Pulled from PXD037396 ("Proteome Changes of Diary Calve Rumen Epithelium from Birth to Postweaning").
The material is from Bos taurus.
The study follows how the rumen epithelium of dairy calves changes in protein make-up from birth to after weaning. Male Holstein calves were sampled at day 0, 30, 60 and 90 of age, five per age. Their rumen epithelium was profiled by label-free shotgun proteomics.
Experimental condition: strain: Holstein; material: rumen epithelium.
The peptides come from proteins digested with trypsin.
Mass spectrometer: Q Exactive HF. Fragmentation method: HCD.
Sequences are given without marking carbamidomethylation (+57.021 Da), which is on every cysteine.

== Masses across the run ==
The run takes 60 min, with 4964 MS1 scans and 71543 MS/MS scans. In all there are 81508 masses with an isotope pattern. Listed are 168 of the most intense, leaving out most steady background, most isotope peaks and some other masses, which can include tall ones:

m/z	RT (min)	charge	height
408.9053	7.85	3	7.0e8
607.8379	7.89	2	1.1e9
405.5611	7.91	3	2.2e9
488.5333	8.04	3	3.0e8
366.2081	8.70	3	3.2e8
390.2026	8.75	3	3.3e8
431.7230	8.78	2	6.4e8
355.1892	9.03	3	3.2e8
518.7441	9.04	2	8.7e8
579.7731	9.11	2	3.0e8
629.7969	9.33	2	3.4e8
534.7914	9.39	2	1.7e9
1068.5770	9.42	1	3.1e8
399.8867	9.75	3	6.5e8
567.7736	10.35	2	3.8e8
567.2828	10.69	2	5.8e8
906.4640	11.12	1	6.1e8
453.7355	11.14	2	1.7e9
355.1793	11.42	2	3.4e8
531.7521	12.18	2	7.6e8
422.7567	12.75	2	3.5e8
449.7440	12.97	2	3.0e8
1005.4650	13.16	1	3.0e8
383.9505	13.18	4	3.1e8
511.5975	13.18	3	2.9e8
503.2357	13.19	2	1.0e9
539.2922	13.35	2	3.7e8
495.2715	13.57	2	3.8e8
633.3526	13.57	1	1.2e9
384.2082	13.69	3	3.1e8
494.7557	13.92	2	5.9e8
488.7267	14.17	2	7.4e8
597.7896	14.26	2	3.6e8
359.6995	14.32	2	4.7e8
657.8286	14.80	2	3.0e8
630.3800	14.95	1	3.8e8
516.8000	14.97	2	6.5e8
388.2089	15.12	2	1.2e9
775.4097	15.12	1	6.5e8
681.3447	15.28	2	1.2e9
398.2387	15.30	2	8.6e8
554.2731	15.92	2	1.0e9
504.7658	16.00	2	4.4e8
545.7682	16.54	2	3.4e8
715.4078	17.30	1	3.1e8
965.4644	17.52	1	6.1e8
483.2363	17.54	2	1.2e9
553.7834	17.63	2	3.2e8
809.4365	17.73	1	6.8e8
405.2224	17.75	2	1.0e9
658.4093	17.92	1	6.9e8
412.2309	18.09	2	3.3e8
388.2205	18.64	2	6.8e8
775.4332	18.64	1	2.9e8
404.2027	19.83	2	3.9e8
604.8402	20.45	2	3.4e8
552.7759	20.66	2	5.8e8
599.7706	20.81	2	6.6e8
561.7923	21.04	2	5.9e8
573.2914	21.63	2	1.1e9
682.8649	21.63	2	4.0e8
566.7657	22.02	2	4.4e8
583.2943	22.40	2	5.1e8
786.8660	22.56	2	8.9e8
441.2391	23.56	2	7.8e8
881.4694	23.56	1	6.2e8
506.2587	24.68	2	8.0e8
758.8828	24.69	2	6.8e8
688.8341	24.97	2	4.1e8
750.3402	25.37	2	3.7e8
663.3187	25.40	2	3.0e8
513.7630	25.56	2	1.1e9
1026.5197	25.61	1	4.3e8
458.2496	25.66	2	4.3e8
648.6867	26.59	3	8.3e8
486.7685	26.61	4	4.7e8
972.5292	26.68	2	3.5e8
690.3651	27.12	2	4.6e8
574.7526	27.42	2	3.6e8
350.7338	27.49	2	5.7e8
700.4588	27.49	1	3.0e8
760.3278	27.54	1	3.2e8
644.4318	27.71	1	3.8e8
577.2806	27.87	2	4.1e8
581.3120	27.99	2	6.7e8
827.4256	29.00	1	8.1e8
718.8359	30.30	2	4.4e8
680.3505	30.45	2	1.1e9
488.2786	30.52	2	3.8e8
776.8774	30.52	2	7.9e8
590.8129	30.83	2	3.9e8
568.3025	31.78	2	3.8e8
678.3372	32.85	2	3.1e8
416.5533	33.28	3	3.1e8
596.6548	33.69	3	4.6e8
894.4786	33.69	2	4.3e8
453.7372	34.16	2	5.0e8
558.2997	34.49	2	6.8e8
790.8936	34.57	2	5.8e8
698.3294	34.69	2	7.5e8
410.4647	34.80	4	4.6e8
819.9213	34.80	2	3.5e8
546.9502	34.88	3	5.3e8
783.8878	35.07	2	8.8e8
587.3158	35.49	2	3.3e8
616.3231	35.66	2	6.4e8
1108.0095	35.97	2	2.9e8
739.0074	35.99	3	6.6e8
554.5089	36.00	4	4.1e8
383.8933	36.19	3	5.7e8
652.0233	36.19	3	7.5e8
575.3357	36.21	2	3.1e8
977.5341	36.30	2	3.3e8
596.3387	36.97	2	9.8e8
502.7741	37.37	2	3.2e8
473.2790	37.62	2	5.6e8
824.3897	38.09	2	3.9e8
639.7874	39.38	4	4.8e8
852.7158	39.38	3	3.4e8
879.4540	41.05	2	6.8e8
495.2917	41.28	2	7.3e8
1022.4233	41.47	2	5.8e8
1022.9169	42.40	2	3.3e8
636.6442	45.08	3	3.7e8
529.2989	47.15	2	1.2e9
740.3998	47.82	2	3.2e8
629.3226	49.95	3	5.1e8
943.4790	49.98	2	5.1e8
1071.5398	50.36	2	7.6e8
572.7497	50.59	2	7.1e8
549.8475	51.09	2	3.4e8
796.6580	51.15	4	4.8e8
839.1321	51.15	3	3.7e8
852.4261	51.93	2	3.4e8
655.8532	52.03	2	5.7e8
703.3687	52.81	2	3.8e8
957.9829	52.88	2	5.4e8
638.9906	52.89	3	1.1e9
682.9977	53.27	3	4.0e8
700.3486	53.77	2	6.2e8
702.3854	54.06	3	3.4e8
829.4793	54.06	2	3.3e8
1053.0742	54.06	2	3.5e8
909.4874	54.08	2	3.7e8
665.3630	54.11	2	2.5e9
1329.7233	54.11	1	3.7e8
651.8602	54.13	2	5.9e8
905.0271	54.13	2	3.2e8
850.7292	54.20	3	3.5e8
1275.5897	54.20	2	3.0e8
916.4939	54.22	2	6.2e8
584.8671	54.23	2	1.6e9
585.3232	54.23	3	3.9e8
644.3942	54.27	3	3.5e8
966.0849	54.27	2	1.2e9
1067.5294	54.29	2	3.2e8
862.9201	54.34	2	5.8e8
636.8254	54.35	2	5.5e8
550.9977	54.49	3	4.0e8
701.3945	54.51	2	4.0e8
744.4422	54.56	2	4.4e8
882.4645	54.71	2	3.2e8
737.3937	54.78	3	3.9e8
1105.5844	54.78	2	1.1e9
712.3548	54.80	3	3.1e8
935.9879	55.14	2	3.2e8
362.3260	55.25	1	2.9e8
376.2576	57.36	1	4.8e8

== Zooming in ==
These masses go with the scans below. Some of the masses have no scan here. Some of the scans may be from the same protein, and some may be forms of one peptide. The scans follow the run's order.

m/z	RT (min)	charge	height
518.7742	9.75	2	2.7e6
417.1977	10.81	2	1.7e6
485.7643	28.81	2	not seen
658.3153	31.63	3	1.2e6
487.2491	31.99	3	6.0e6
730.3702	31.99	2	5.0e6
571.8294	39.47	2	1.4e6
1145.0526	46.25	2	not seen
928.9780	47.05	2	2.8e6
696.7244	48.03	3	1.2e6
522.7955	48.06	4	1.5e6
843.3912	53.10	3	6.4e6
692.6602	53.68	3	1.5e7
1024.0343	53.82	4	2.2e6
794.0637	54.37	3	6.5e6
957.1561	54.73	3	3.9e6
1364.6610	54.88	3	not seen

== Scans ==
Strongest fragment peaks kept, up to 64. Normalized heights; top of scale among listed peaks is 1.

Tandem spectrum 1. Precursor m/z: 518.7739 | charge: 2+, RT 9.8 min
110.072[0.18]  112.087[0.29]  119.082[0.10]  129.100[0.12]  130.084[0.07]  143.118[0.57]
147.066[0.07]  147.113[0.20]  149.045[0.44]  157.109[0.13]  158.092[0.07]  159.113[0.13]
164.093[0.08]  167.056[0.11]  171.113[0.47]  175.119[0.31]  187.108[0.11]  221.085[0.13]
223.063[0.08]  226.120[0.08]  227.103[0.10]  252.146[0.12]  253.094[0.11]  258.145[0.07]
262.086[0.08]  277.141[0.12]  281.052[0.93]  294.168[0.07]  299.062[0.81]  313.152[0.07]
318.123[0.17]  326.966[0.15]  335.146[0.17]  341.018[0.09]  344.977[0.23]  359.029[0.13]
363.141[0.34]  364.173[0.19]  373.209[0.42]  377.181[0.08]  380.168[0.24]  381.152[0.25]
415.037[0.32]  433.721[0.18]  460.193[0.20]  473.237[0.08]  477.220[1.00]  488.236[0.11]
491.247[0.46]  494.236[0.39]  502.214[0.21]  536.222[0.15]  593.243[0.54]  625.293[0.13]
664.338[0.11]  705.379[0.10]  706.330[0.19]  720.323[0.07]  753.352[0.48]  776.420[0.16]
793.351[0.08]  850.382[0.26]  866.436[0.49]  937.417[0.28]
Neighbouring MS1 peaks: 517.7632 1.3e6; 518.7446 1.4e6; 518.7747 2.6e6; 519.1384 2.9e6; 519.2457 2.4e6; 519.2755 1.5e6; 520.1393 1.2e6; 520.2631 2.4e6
Fragment assignments: y1 +K = 147.113; y3 +PE = 373.209; y4 +D = 488.236; y5 +H = 625.293; y5++ = 313.152; y7 +GA = 753.352; y7++ = 377.181; y8 +L = 866.436; y8++ = 433.721; b2 +AV = 171.113; b7 = 664.338; y1-NH3 = 130.084; y2-H2O = 258.145; a2 = 143.118; int GAHD = 381.152; imm. H = 110.072
Peptide: AVLGAHDPEK
ID confidence: almost certain, 99%
Source protein: Sterol-4-alpha-carboxylate 3-dehydrogenase, decarboxylating (NSDHL, Q3ZBE9)
Probably mixed in: VSGSLGGGSCR (2+, m/z 518.74): y1 = 175.119; b2 = 187.108; y5 = 536.222; y6 = 593.243; y7 = 706.330; y9 = 850.382; y10 = 937.417

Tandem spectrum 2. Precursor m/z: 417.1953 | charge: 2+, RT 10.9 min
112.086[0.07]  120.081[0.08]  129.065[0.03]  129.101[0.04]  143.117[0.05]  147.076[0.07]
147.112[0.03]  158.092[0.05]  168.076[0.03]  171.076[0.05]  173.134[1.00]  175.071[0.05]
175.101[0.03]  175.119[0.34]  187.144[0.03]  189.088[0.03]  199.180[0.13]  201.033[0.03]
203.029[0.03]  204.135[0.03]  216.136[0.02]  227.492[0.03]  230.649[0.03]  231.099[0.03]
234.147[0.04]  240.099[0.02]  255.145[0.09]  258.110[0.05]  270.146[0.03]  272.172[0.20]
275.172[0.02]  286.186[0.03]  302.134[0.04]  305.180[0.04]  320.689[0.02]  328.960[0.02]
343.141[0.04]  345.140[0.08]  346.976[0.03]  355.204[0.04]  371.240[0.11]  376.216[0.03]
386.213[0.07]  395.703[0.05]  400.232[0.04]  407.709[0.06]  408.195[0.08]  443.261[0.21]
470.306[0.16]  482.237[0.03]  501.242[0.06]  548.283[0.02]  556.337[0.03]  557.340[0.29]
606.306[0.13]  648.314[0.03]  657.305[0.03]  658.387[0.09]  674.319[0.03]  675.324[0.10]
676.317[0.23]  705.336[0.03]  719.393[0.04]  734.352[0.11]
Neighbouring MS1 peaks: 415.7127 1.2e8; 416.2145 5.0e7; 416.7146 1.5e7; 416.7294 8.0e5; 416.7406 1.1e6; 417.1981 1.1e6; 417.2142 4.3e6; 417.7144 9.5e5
Fragment assignments: y1 +R = 175.119; y2 +P = 272.172; y3 +N = 386.213; y4 +D = 501.242; y5 +F = 648.314; y6 +G = 705.336; y2-NH3 = 255.145; b2-H2O = 168.076; a2 = 158.092; precursor-H2O++ = 408.195; imm. R-NH3 = 112.086; imm. F = 120.081
Peptide: QGFDNPR
ID confidence: highly likely, 90%
Source protein: Sterol-4-alpha-carboxylate 3-dehydrogenase, decarboxylating (NSDHL, Q3ZBE9)

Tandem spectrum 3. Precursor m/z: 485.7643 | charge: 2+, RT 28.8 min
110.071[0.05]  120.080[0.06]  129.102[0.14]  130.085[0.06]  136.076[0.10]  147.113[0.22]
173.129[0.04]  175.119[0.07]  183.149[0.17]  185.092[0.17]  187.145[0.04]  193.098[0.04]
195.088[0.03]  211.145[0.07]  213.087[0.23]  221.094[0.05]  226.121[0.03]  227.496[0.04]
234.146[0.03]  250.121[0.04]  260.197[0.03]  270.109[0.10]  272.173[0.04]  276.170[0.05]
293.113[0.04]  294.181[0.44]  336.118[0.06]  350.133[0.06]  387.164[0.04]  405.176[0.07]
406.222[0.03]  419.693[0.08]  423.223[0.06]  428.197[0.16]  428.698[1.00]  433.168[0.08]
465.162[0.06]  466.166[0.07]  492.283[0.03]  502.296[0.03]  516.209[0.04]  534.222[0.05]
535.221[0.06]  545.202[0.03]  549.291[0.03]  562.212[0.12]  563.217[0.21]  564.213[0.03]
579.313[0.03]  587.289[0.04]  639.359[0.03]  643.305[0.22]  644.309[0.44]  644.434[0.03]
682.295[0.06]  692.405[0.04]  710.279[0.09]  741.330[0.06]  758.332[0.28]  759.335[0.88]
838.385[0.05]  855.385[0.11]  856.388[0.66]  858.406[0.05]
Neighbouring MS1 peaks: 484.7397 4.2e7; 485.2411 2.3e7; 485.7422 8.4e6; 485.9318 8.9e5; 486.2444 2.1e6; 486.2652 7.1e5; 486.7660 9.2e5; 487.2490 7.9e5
Fragment assignments: y1 +K = 147.113; y2 +S = 234.146; b2 +LP = 211.145; b5 +PPS = 492.283; b6 +S = 579.313; y1-H2O = 129.102; y1-NH3 = 130.085; a2 = 183.149
Peptide: LPPPSSSASK
ID confidence: about even, 60%
Source protein: Dual specificity tyrosine-phosphorylation-regulated kinase 2 (DYRK2, E1BG90), if the peptide is right

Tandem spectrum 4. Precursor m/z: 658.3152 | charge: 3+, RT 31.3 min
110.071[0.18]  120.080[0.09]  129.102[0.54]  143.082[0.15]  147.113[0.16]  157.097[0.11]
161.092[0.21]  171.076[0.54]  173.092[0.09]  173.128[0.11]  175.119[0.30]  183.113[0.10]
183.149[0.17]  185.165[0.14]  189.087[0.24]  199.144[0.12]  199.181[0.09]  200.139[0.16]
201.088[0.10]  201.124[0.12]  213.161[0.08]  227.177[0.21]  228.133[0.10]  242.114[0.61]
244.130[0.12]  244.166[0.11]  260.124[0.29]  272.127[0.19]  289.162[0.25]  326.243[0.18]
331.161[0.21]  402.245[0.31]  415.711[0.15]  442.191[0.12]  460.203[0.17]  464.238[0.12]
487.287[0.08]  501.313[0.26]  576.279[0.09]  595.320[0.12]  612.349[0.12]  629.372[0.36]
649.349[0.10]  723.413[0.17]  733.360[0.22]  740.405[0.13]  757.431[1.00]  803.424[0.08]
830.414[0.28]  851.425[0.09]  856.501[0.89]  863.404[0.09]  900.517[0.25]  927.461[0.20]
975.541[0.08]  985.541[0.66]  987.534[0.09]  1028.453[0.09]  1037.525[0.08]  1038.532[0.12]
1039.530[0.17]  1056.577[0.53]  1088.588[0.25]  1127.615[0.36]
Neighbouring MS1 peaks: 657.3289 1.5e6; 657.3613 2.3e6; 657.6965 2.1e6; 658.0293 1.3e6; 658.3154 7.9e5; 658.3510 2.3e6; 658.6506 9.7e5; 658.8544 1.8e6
Fragment assignments: y1 +K = 147.113; y6 = 733.360; y7 +P = 830.414; y7++ = 415.711; y8 +P = 927.461; y8++ = 464.238; b2 +GV = 157.097; b3 +S = 244.130; b10-H2O = 1028.453; a2 = 129.102; imm. H = 110.071; imm. F = 120.080
Peptide: GVSTVFHCASPPPFNNNK
ID confidence: highly likely, 90%
Source protein: Sterol-4-alpha-carboxylate 3-dehydrogenase, decarboxylating (NSDHL, Q3ZBE9)
Probably mixed in: STAAEVQQVLNR (2+, m/z 658.35): y1 = 175.119; b2 = 189.087; b3 = 260.124; y2 = 289.162; b4 = 331.161; y3 = 402.245; b5 = 460.203; y4 = 501.313; y5 = 629.372; y6 = 757.431; y7 = 856.501; y8 = 985.541; y9 = 1056.577; y10 = 1127.615

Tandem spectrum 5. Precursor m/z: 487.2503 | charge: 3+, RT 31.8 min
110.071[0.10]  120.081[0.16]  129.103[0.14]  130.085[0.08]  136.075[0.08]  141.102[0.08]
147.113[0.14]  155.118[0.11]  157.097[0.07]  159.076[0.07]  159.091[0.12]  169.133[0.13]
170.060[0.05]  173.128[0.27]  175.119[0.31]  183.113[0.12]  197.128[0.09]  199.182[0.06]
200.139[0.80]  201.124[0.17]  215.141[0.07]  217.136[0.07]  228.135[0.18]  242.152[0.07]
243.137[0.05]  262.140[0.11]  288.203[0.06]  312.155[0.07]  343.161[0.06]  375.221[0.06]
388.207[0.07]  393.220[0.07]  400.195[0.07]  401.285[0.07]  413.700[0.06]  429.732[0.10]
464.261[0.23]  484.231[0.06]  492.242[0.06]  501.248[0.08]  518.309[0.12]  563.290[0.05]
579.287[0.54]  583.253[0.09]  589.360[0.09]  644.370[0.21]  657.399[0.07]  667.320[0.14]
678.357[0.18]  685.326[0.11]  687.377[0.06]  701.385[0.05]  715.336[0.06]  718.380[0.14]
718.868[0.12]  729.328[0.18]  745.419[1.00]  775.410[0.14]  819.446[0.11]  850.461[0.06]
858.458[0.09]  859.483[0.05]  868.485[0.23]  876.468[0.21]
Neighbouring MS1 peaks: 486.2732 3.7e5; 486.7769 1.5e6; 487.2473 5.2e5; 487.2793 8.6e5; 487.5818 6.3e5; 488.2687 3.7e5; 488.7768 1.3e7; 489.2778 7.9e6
Fragment assignments: y1 +R = 175.119; y3 +AF = 393.220; y4 +A = 464.261; y5 +D = 579.287; y6 +V = 678.357; y7 +P = 775.410; y7++ = 388.207; b4 = 501.248; b6 +PS = 685.326; b6-H2O = 667.320; int PVD = 312.155; imm. F = 120.081; imm. W = 159.091
Peptide: WKDAPSPVDAAFR
ID confidence: almost certain, 99%
Source protein: Hemopexin (HPX, Q3SZV7)

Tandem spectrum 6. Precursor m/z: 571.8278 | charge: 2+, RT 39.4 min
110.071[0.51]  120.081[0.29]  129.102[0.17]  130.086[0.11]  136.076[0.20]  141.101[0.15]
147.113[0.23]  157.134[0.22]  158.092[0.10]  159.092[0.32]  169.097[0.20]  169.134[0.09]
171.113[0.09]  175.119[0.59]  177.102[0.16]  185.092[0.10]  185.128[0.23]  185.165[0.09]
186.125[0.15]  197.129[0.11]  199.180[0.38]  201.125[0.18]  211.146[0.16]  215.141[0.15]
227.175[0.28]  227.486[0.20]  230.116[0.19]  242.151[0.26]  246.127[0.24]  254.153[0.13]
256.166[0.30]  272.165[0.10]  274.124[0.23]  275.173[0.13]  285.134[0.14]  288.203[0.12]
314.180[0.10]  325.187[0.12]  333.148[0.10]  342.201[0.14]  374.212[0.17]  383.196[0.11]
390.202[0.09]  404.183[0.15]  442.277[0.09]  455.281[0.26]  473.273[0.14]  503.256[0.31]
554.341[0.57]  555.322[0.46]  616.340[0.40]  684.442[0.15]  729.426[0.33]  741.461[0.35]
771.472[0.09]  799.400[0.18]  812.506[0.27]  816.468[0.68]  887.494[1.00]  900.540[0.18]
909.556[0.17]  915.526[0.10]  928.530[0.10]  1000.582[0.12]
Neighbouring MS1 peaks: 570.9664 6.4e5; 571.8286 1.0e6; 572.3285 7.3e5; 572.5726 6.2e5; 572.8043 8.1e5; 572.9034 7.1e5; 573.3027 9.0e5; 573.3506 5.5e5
Fragment assignments: y1 +R = 175.119; y3 +AQ = 374.212; y4 +E = 503.256; y5 +L = 616.340; y6 +L = 729.426; y7 +S = 816.468; y8 +A = 887.494; y9 +I = 1000.582; b3 +AAI = 256.166; y1-NH3 = 158.092
Peptide: AAIASLLEAQR
ID confidence: almost certain, 99%
Source protein: Large ribosomal subunit protein mL40 (MRPL40, A0AAA9SEM5)

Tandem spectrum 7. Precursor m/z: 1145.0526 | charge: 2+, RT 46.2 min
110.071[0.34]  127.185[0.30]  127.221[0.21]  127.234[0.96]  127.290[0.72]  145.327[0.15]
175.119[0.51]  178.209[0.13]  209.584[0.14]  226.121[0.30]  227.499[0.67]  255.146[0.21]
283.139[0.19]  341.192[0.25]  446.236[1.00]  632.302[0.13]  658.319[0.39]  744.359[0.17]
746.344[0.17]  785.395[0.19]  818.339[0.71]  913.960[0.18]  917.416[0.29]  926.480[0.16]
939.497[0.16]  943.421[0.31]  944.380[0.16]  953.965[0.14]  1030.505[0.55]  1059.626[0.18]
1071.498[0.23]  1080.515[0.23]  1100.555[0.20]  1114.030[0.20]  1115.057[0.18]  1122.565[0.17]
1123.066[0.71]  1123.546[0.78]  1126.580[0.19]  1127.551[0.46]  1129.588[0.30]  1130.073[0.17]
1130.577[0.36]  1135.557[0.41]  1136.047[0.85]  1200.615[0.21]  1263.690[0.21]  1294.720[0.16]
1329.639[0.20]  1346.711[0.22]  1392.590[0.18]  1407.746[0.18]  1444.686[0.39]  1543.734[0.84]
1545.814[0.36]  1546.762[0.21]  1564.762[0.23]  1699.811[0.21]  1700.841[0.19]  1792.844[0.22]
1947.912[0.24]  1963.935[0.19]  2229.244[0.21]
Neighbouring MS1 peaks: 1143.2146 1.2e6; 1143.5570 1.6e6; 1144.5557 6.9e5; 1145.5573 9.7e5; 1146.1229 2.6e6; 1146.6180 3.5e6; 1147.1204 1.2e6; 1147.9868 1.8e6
Fragment assignments: y1 +R = 175.119; y4 +PSS = 446.236; y6 +PD = 658.319; y7 +C = 818.339; y8 +V = 917.416; y9 +L = 1030.505; y10 +V = 1129.588; y11 +A = 1200.615; y12 +E = 1329.639; y13 +D = 1444.686; y14 +V = 1543.734; y16 +GV = 1699.811; b8 = 746.344; b11-H2O = 1071.498; precursor-H2O++ = 1136.047
Peptide: SLTGACGVVDEAVLVCPDPSSR
ID confidence: almost certain, 99%
Source protein: ER membrane protein complex subunit 1 (EMC1, A0A3Q1M901)

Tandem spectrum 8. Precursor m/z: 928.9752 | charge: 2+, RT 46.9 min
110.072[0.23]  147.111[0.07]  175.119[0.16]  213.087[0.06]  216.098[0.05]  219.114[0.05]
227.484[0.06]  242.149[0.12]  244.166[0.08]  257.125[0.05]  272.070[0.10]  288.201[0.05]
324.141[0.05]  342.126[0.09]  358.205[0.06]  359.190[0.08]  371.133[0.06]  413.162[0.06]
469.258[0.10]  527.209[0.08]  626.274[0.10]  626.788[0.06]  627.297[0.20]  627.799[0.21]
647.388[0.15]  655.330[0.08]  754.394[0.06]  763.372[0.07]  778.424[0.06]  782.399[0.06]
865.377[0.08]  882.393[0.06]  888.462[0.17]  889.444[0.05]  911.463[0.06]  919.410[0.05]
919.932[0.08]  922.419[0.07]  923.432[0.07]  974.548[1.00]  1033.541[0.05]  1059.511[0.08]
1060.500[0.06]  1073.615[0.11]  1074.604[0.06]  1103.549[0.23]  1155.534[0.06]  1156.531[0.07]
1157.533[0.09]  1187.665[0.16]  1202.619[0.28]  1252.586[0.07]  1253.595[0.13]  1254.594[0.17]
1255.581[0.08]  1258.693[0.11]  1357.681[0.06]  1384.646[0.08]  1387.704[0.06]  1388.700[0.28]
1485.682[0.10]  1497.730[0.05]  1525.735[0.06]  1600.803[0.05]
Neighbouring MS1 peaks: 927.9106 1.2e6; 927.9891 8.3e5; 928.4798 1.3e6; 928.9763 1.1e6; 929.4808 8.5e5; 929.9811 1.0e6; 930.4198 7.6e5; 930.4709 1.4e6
Fragment assignments: y1 +R = 175.119; y2 +I = 288.201; y7 = 888.462; y9 +SQ = 1103.549; y10 +V = 1202.619; y11 +W = 1388.700; y12 +H = 1525.735; y12++ = 763.372; b2 +AF = 219.114; b4 +IH = 469.258; b5 +W = 655.330; b6 +V = 754.394; imm. H = 110.072
Peptide: AFIHWVSQPLTCEIR
ID confidence: almost certain, 99%
Source protein: Glutamine--tRNA ligase (QARS1, Q3MHH4)

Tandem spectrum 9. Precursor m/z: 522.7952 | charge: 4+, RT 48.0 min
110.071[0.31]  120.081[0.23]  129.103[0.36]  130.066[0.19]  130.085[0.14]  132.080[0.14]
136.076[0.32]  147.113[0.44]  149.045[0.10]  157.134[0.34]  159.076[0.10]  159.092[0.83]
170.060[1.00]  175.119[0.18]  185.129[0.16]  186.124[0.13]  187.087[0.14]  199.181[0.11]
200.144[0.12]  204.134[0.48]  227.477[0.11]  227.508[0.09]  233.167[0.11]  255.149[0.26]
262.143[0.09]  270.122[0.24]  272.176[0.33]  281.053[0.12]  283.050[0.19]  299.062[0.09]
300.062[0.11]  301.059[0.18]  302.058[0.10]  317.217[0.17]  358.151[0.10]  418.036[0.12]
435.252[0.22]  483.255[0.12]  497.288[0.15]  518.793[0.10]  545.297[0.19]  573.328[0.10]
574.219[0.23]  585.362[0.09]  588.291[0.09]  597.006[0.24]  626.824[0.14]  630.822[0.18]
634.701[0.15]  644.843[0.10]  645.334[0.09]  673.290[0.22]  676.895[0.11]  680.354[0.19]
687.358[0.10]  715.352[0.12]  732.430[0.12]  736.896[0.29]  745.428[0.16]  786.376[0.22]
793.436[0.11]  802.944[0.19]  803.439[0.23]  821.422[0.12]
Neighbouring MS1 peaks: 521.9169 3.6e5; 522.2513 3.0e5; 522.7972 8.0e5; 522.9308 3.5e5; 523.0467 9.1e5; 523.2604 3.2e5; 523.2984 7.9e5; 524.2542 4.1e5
Fragment assignments: y1 +K = 147.113; y2 +G = 204.134; y3 +L = 317.217; y12++ = 676.895; y13++ +H = 745.428; y13+++ = 497.288; y14++ +D = 802.944; y15+++ +I = 573.328; y16+++ +A = 597.006; y17+++ +L = 634.701; y1-H2O = 129.103; y1-NH3 = 130.085; y2-H2O = 186.124; b12-NH3++ = 715.352; b14-NH3++ = 821.422; a2 = 272.176; imm. H = 110.071; imm. W = 159.092; y14++ isotope = 803.439
Peptide: WLAIDHENVRPDIVLLGK
ID confidence: almost certain, 99%
Source protein: Ornithine aminotransferase, mitochondrial (OAT, Q3ZCF5)

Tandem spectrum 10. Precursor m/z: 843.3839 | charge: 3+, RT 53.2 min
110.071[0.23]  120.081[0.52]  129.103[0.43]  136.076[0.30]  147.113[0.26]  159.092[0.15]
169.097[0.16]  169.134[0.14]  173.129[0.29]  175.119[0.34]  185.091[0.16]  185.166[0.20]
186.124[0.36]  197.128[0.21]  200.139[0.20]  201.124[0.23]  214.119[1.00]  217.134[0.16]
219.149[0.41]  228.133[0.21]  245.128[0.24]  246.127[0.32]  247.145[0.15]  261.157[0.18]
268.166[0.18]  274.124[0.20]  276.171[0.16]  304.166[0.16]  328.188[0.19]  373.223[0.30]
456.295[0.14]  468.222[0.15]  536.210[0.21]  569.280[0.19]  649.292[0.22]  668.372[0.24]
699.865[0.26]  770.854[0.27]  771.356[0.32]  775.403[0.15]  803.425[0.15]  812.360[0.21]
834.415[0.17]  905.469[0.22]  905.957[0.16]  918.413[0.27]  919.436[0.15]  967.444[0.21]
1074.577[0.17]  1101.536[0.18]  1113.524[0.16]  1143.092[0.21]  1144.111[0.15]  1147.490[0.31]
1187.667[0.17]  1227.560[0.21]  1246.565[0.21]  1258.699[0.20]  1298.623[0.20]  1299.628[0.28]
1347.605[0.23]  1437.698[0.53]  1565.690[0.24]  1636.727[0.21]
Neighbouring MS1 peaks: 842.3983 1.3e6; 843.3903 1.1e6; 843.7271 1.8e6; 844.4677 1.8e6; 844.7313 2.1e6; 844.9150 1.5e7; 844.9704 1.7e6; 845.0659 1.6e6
Fragment assignments: y1 +R = 175.119; y4 +EQH = 569.280; y6 +WY = 918.413; y8 +ND = 1147.490; y9 +V = 1246.565; y10 +T = 1347.605; y12 +SM = 1565.690; y13 +A = 1636.727; y16++ +PSL = 967.444; b2 +VF = 247.145; b3 +G = 304.166; a2 = 219.149; a3 = 276.171; imm. H = 110.071; imm. F = 120.081; imm. Y = 136.076; imm. W = 159.092
Peptide: VFGAGYPSLASMTVNDWYEQHR
ID confidence: highly likely, 90%
Source protein: Polypyrimidine tract-binding protein 3 (LOC534155, A0AAA9T1Y3)
Probably mixed in: VNIDFEPFKPINTSLYLCDNK (3+, m/z 843.09): y1 = 147.113; b2 = 214.119; y2 = 261.157; y4 = 536.210; y6 = 812.360; y9 = 1113.524; y10 = 1227.560; y12 = 1437.698

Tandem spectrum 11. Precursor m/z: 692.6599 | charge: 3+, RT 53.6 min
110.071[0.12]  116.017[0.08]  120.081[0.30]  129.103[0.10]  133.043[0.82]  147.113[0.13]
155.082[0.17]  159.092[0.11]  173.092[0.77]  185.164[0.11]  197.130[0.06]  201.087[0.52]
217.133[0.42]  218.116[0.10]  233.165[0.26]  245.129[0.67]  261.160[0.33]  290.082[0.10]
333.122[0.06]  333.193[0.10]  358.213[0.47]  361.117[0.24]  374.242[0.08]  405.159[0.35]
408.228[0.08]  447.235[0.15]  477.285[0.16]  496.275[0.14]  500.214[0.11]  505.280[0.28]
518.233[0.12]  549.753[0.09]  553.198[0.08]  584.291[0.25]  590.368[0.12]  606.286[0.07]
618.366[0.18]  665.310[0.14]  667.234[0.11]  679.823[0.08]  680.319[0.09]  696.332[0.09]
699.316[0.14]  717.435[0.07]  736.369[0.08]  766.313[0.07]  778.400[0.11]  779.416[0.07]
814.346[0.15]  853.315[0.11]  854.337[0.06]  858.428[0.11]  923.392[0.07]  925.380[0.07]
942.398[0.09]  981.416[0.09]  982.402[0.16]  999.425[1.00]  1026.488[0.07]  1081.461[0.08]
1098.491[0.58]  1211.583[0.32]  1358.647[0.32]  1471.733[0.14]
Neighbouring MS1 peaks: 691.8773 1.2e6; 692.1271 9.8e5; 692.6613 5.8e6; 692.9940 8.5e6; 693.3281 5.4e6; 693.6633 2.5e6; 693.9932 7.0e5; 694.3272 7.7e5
Fragment assignments: y1 +K = 147.113; y2 +W = 333.193; y3 +N = 447.235; y4 +H = 584.291; y5 +D = 699.316; y6 +D = 814.346; y7 +Q = 942.398; y8 +G = 999.425; y8++ = 500.214; y9 +V = 1098.491; y9++ = 549.753; y10 +L = 1211.583; y10++ = 606.286; y11 +F = 1358.647; y11++ = 679.823; y12 +L = 1471.733; y12++ = 736.369; y14++ +PF = 858.428; b2 +AE = 201.087; b3 +C = 361.117; y1-H2O = 129.103; y7-NH3 = 925.380; y8-H2O = 981.416; y8-NH3 = 982.402; y9-NH3 = 1081.461; a2 = 173.092; a3 = 333.122; int PF-CO = 217.133; int FL-CO = 233.165; int PF = 245.129; int FL = 261.160; int EC = 290.082; int PFL = 358.213; int LFL = 374.242; int CPF = 405.159; int FLF = 408.228; int PFLF = 505.280; int PFLFL = 618.366; int PFLFLV = 717.435; imm. H = 110.071; imm. F = 120.081; imm. C(cam) = 133.043; imm. W = 159.092; y11++ isotope = 680.319
Peptide: AECPFLFLVGQDDHNWK
ID confidence: almost certain, 99%
Source protein: ACOT2 protein (ACOT2, A6QQA9)

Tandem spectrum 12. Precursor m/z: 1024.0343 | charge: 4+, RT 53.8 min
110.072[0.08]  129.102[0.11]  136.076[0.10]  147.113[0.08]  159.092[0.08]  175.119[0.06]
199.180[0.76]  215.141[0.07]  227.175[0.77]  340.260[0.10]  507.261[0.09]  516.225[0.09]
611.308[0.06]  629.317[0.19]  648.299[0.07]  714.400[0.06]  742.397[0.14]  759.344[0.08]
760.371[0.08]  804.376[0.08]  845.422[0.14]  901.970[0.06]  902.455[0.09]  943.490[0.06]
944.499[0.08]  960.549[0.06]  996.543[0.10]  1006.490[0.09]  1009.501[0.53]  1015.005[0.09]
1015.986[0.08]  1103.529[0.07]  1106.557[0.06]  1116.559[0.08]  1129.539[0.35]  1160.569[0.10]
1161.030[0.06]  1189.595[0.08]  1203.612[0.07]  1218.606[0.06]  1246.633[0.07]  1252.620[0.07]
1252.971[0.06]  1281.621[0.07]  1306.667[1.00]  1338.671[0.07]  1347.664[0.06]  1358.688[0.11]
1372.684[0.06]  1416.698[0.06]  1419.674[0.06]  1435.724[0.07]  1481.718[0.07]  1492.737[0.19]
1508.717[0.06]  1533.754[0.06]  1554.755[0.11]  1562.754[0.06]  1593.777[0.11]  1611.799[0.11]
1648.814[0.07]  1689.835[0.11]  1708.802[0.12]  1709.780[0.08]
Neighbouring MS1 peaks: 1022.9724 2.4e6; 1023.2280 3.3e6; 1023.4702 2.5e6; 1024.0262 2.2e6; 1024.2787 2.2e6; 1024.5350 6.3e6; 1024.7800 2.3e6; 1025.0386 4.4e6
Fragment assignments: y1 +K = 147.113; y6 = 804.376; y9 +PID = 1129.539; y10++ +K = 629.317; y11 +T = 1358.688; y14 +PYA = 1689.835; y14++ = 845.422; y15++ +L = 901.970; y23++ = 1338.671; y25++ +GV = 1416.698; y27++ +FE = 1554.755; b2 +LI = 227.175; b3 +L = 340.260; y1-H2O = 129.102; y17-H2O++ = 1015.005; a2 = 199.180; imm. Y = 136.076
Peptide: LILTSSASVIFEGVDIKN(+0.98)GTEDLPYATKPIDYYTETK
ID confidence: about even, 50%
Source protein: Sterol-4-alpha-carboxylate 3-dehydrogenase, decarboxylating (NSDHL, Q3ZBE9), if the peptide is right

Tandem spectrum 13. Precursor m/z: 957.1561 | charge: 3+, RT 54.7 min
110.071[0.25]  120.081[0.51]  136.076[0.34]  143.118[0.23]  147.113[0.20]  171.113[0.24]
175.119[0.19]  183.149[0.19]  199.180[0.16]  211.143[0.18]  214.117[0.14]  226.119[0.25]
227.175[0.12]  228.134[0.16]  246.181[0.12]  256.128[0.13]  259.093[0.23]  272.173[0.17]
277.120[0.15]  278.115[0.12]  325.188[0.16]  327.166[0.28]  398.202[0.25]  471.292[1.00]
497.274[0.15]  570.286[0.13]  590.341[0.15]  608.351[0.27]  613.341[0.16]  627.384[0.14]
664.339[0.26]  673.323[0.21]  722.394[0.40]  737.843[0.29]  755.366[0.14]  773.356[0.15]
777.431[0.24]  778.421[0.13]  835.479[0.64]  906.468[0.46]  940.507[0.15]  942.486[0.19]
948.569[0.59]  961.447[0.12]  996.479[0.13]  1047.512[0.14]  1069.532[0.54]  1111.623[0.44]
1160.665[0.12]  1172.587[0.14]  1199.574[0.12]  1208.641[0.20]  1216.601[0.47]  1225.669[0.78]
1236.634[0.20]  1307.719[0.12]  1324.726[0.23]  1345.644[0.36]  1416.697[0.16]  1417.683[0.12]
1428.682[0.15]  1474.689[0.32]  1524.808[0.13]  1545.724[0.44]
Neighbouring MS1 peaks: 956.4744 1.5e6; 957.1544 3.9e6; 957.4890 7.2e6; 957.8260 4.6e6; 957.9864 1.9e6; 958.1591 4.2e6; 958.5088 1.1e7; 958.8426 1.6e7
Fragment assignments: y1 +K = 147.113; y2 +V = 246.181; y4 +PQ = 471.292; y5 +H = 608.351; y6 +N = 722.394; y7 +L = 835.479; y8 +L = 948.569; y9 +Y = 1111.623; y10 +N = 1225.669; y10++ = 613.341; y11 +V = 1324.726; y13 +EA = 1524.808; b2 +GL = 171.113; b6 = 664.339; b7 +L = 777.431; b8 +E = 906.468; b9 +Y = 1069.532; b10 +F = 1216.601; b11 +E = 1345.644; b11++ = 673.323; b12 +E = 1474.689; b12++ = 737.843; b13 +A = 1545.724; b13++ = 773.356; b16++ +VNY = 961.447; y10-NH3 = 1208.641; y11-NH3 = 1307.719; b10-NH3 = 1199.574; a2 = 143.118; int LL-CO = 199.180; int VN = 214.117; int PQ = 226.119; int LL = 227.175; int NL = 228.134; int EE = 259.093; int FE = 277.120; int NY = 278.115; int PQV = 325.188; imm. H = 110.071; imm. F = 120.081; imm. Y = 136.076
Peptide: GLENLHLEYFEEAVNYLLNHPQVK
ID confidence: almost certain, 99%
Source protein: ACOT2 protein (ACOT2, A6QQA9)

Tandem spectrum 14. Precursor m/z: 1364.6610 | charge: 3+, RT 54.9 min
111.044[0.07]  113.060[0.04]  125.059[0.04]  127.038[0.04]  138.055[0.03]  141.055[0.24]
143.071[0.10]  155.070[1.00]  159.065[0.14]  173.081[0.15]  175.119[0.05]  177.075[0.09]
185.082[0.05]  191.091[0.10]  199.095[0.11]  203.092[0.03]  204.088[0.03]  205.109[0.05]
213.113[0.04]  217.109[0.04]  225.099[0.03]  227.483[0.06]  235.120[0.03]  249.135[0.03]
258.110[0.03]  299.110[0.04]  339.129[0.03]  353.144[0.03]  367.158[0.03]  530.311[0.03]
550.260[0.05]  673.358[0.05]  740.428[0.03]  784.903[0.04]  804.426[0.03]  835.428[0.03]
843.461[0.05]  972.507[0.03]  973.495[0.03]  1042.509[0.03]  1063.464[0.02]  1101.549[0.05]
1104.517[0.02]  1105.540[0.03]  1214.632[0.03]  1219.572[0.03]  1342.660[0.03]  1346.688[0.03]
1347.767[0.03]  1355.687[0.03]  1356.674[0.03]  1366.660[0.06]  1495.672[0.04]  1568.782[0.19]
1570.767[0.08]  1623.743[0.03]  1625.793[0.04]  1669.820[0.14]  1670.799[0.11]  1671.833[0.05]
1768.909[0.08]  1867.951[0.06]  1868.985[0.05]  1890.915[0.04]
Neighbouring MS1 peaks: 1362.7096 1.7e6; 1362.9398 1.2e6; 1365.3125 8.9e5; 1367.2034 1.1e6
Fragment assignments: y1 +R = 175.119; y6 = 673.358; y8 +AV = 843.461; y9 +E = 972.507; y10 +E = 1101.549; y11 +I = 1214.632; y14 +PEQ = 1568.782; y14++ = 784.903; y15 +T = 1669.820; y15++ = 835.428; y16 +V = 1768.909; y17 +V = 1867.951; b2 +SH = 225.099; b5 +PLD = 550.260; b10 = 1104.517; b11 +D = 1219.572; b13 +FE = 1495.672; b14 +Q = 1623.743; b19++ = 1063.464
Peptide: SHPLDPINTEDFEQECGVGVVVTPEQIEEAVEAAINR
ID confidence: highly likely, 90%
Source protein: Glutamine--tRNA ligase (QARS1, Q3MHH4)

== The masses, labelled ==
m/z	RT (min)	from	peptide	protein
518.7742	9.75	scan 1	AVLGAHDPEK	NSDHL
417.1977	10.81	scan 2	QGFDNPR	NSDHL
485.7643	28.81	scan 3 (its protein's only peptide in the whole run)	LPPPSSSASK (uncertain)	DYRK2, if the peptide is right (rests on one peptide)
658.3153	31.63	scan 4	GVSTVFHCASPPPFNNNK	NSDHL
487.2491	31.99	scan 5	WKDAPSPVDAAFR	HPX
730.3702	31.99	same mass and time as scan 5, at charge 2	WKDAPSPVDAAFR	HPX
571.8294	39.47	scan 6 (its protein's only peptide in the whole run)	AAIASLLEAQR	MRPL40 (rests on one peptide)
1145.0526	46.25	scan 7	SLTGACGVVDEAVLVCPDPSSR	EMC1
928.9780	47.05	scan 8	AFIHWVSQPLTCEIR	QARS1
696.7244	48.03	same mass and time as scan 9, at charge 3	WLAIDHENVRPDIVLLGK	OAT
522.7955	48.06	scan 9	WLAIDHENVRPDIVLLGK	OAT
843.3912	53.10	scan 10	VFGAGYPSLASMTVNDWYEQHR	Polypyrimidine tract-binding protein 3 (A0AAA9T1Y3)
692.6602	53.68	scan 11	AECPFLFLVGQDDHNWK	ACOT2
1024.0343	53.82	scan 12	LILTSSASVIFEGVDIKN(+0.98)GTEDLPYATKPIDYYTETK (only a guess)	NSDHL, if the peptide is right
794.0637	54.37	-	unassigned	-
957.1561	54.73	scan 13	GLENLHLEYFEEAVNYLLNHPQVK	ACOT2
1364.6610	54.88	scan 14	SHPLDPINTEDFEQECGVGVVVTPEQIEEAVEAAINR	QARS1

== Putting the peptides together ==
- Scans 1, 2 and 4: 3 peptides of Sterol-4-alpha-carboxylate 3-dehydrogenase, decarboxylating (NSDHL, Q3ZBE9). These scans cover residues 54-60, 80-97 and 165-174 of its 356 residues. Scan 12 may belong here too.
- Scans 8 and 14: 2 peptides of Glutamine--tRNA ligase (QARS1, Q3MHH4). These scans cover residues 96-132 and 676-690 of its 775 residues.
- Scans 11 and 13: 2 peptides of ACOT2 protein (ACOT2, A6QQA9). These scans cover residues 242-265 and 357-373 of its 464 residues.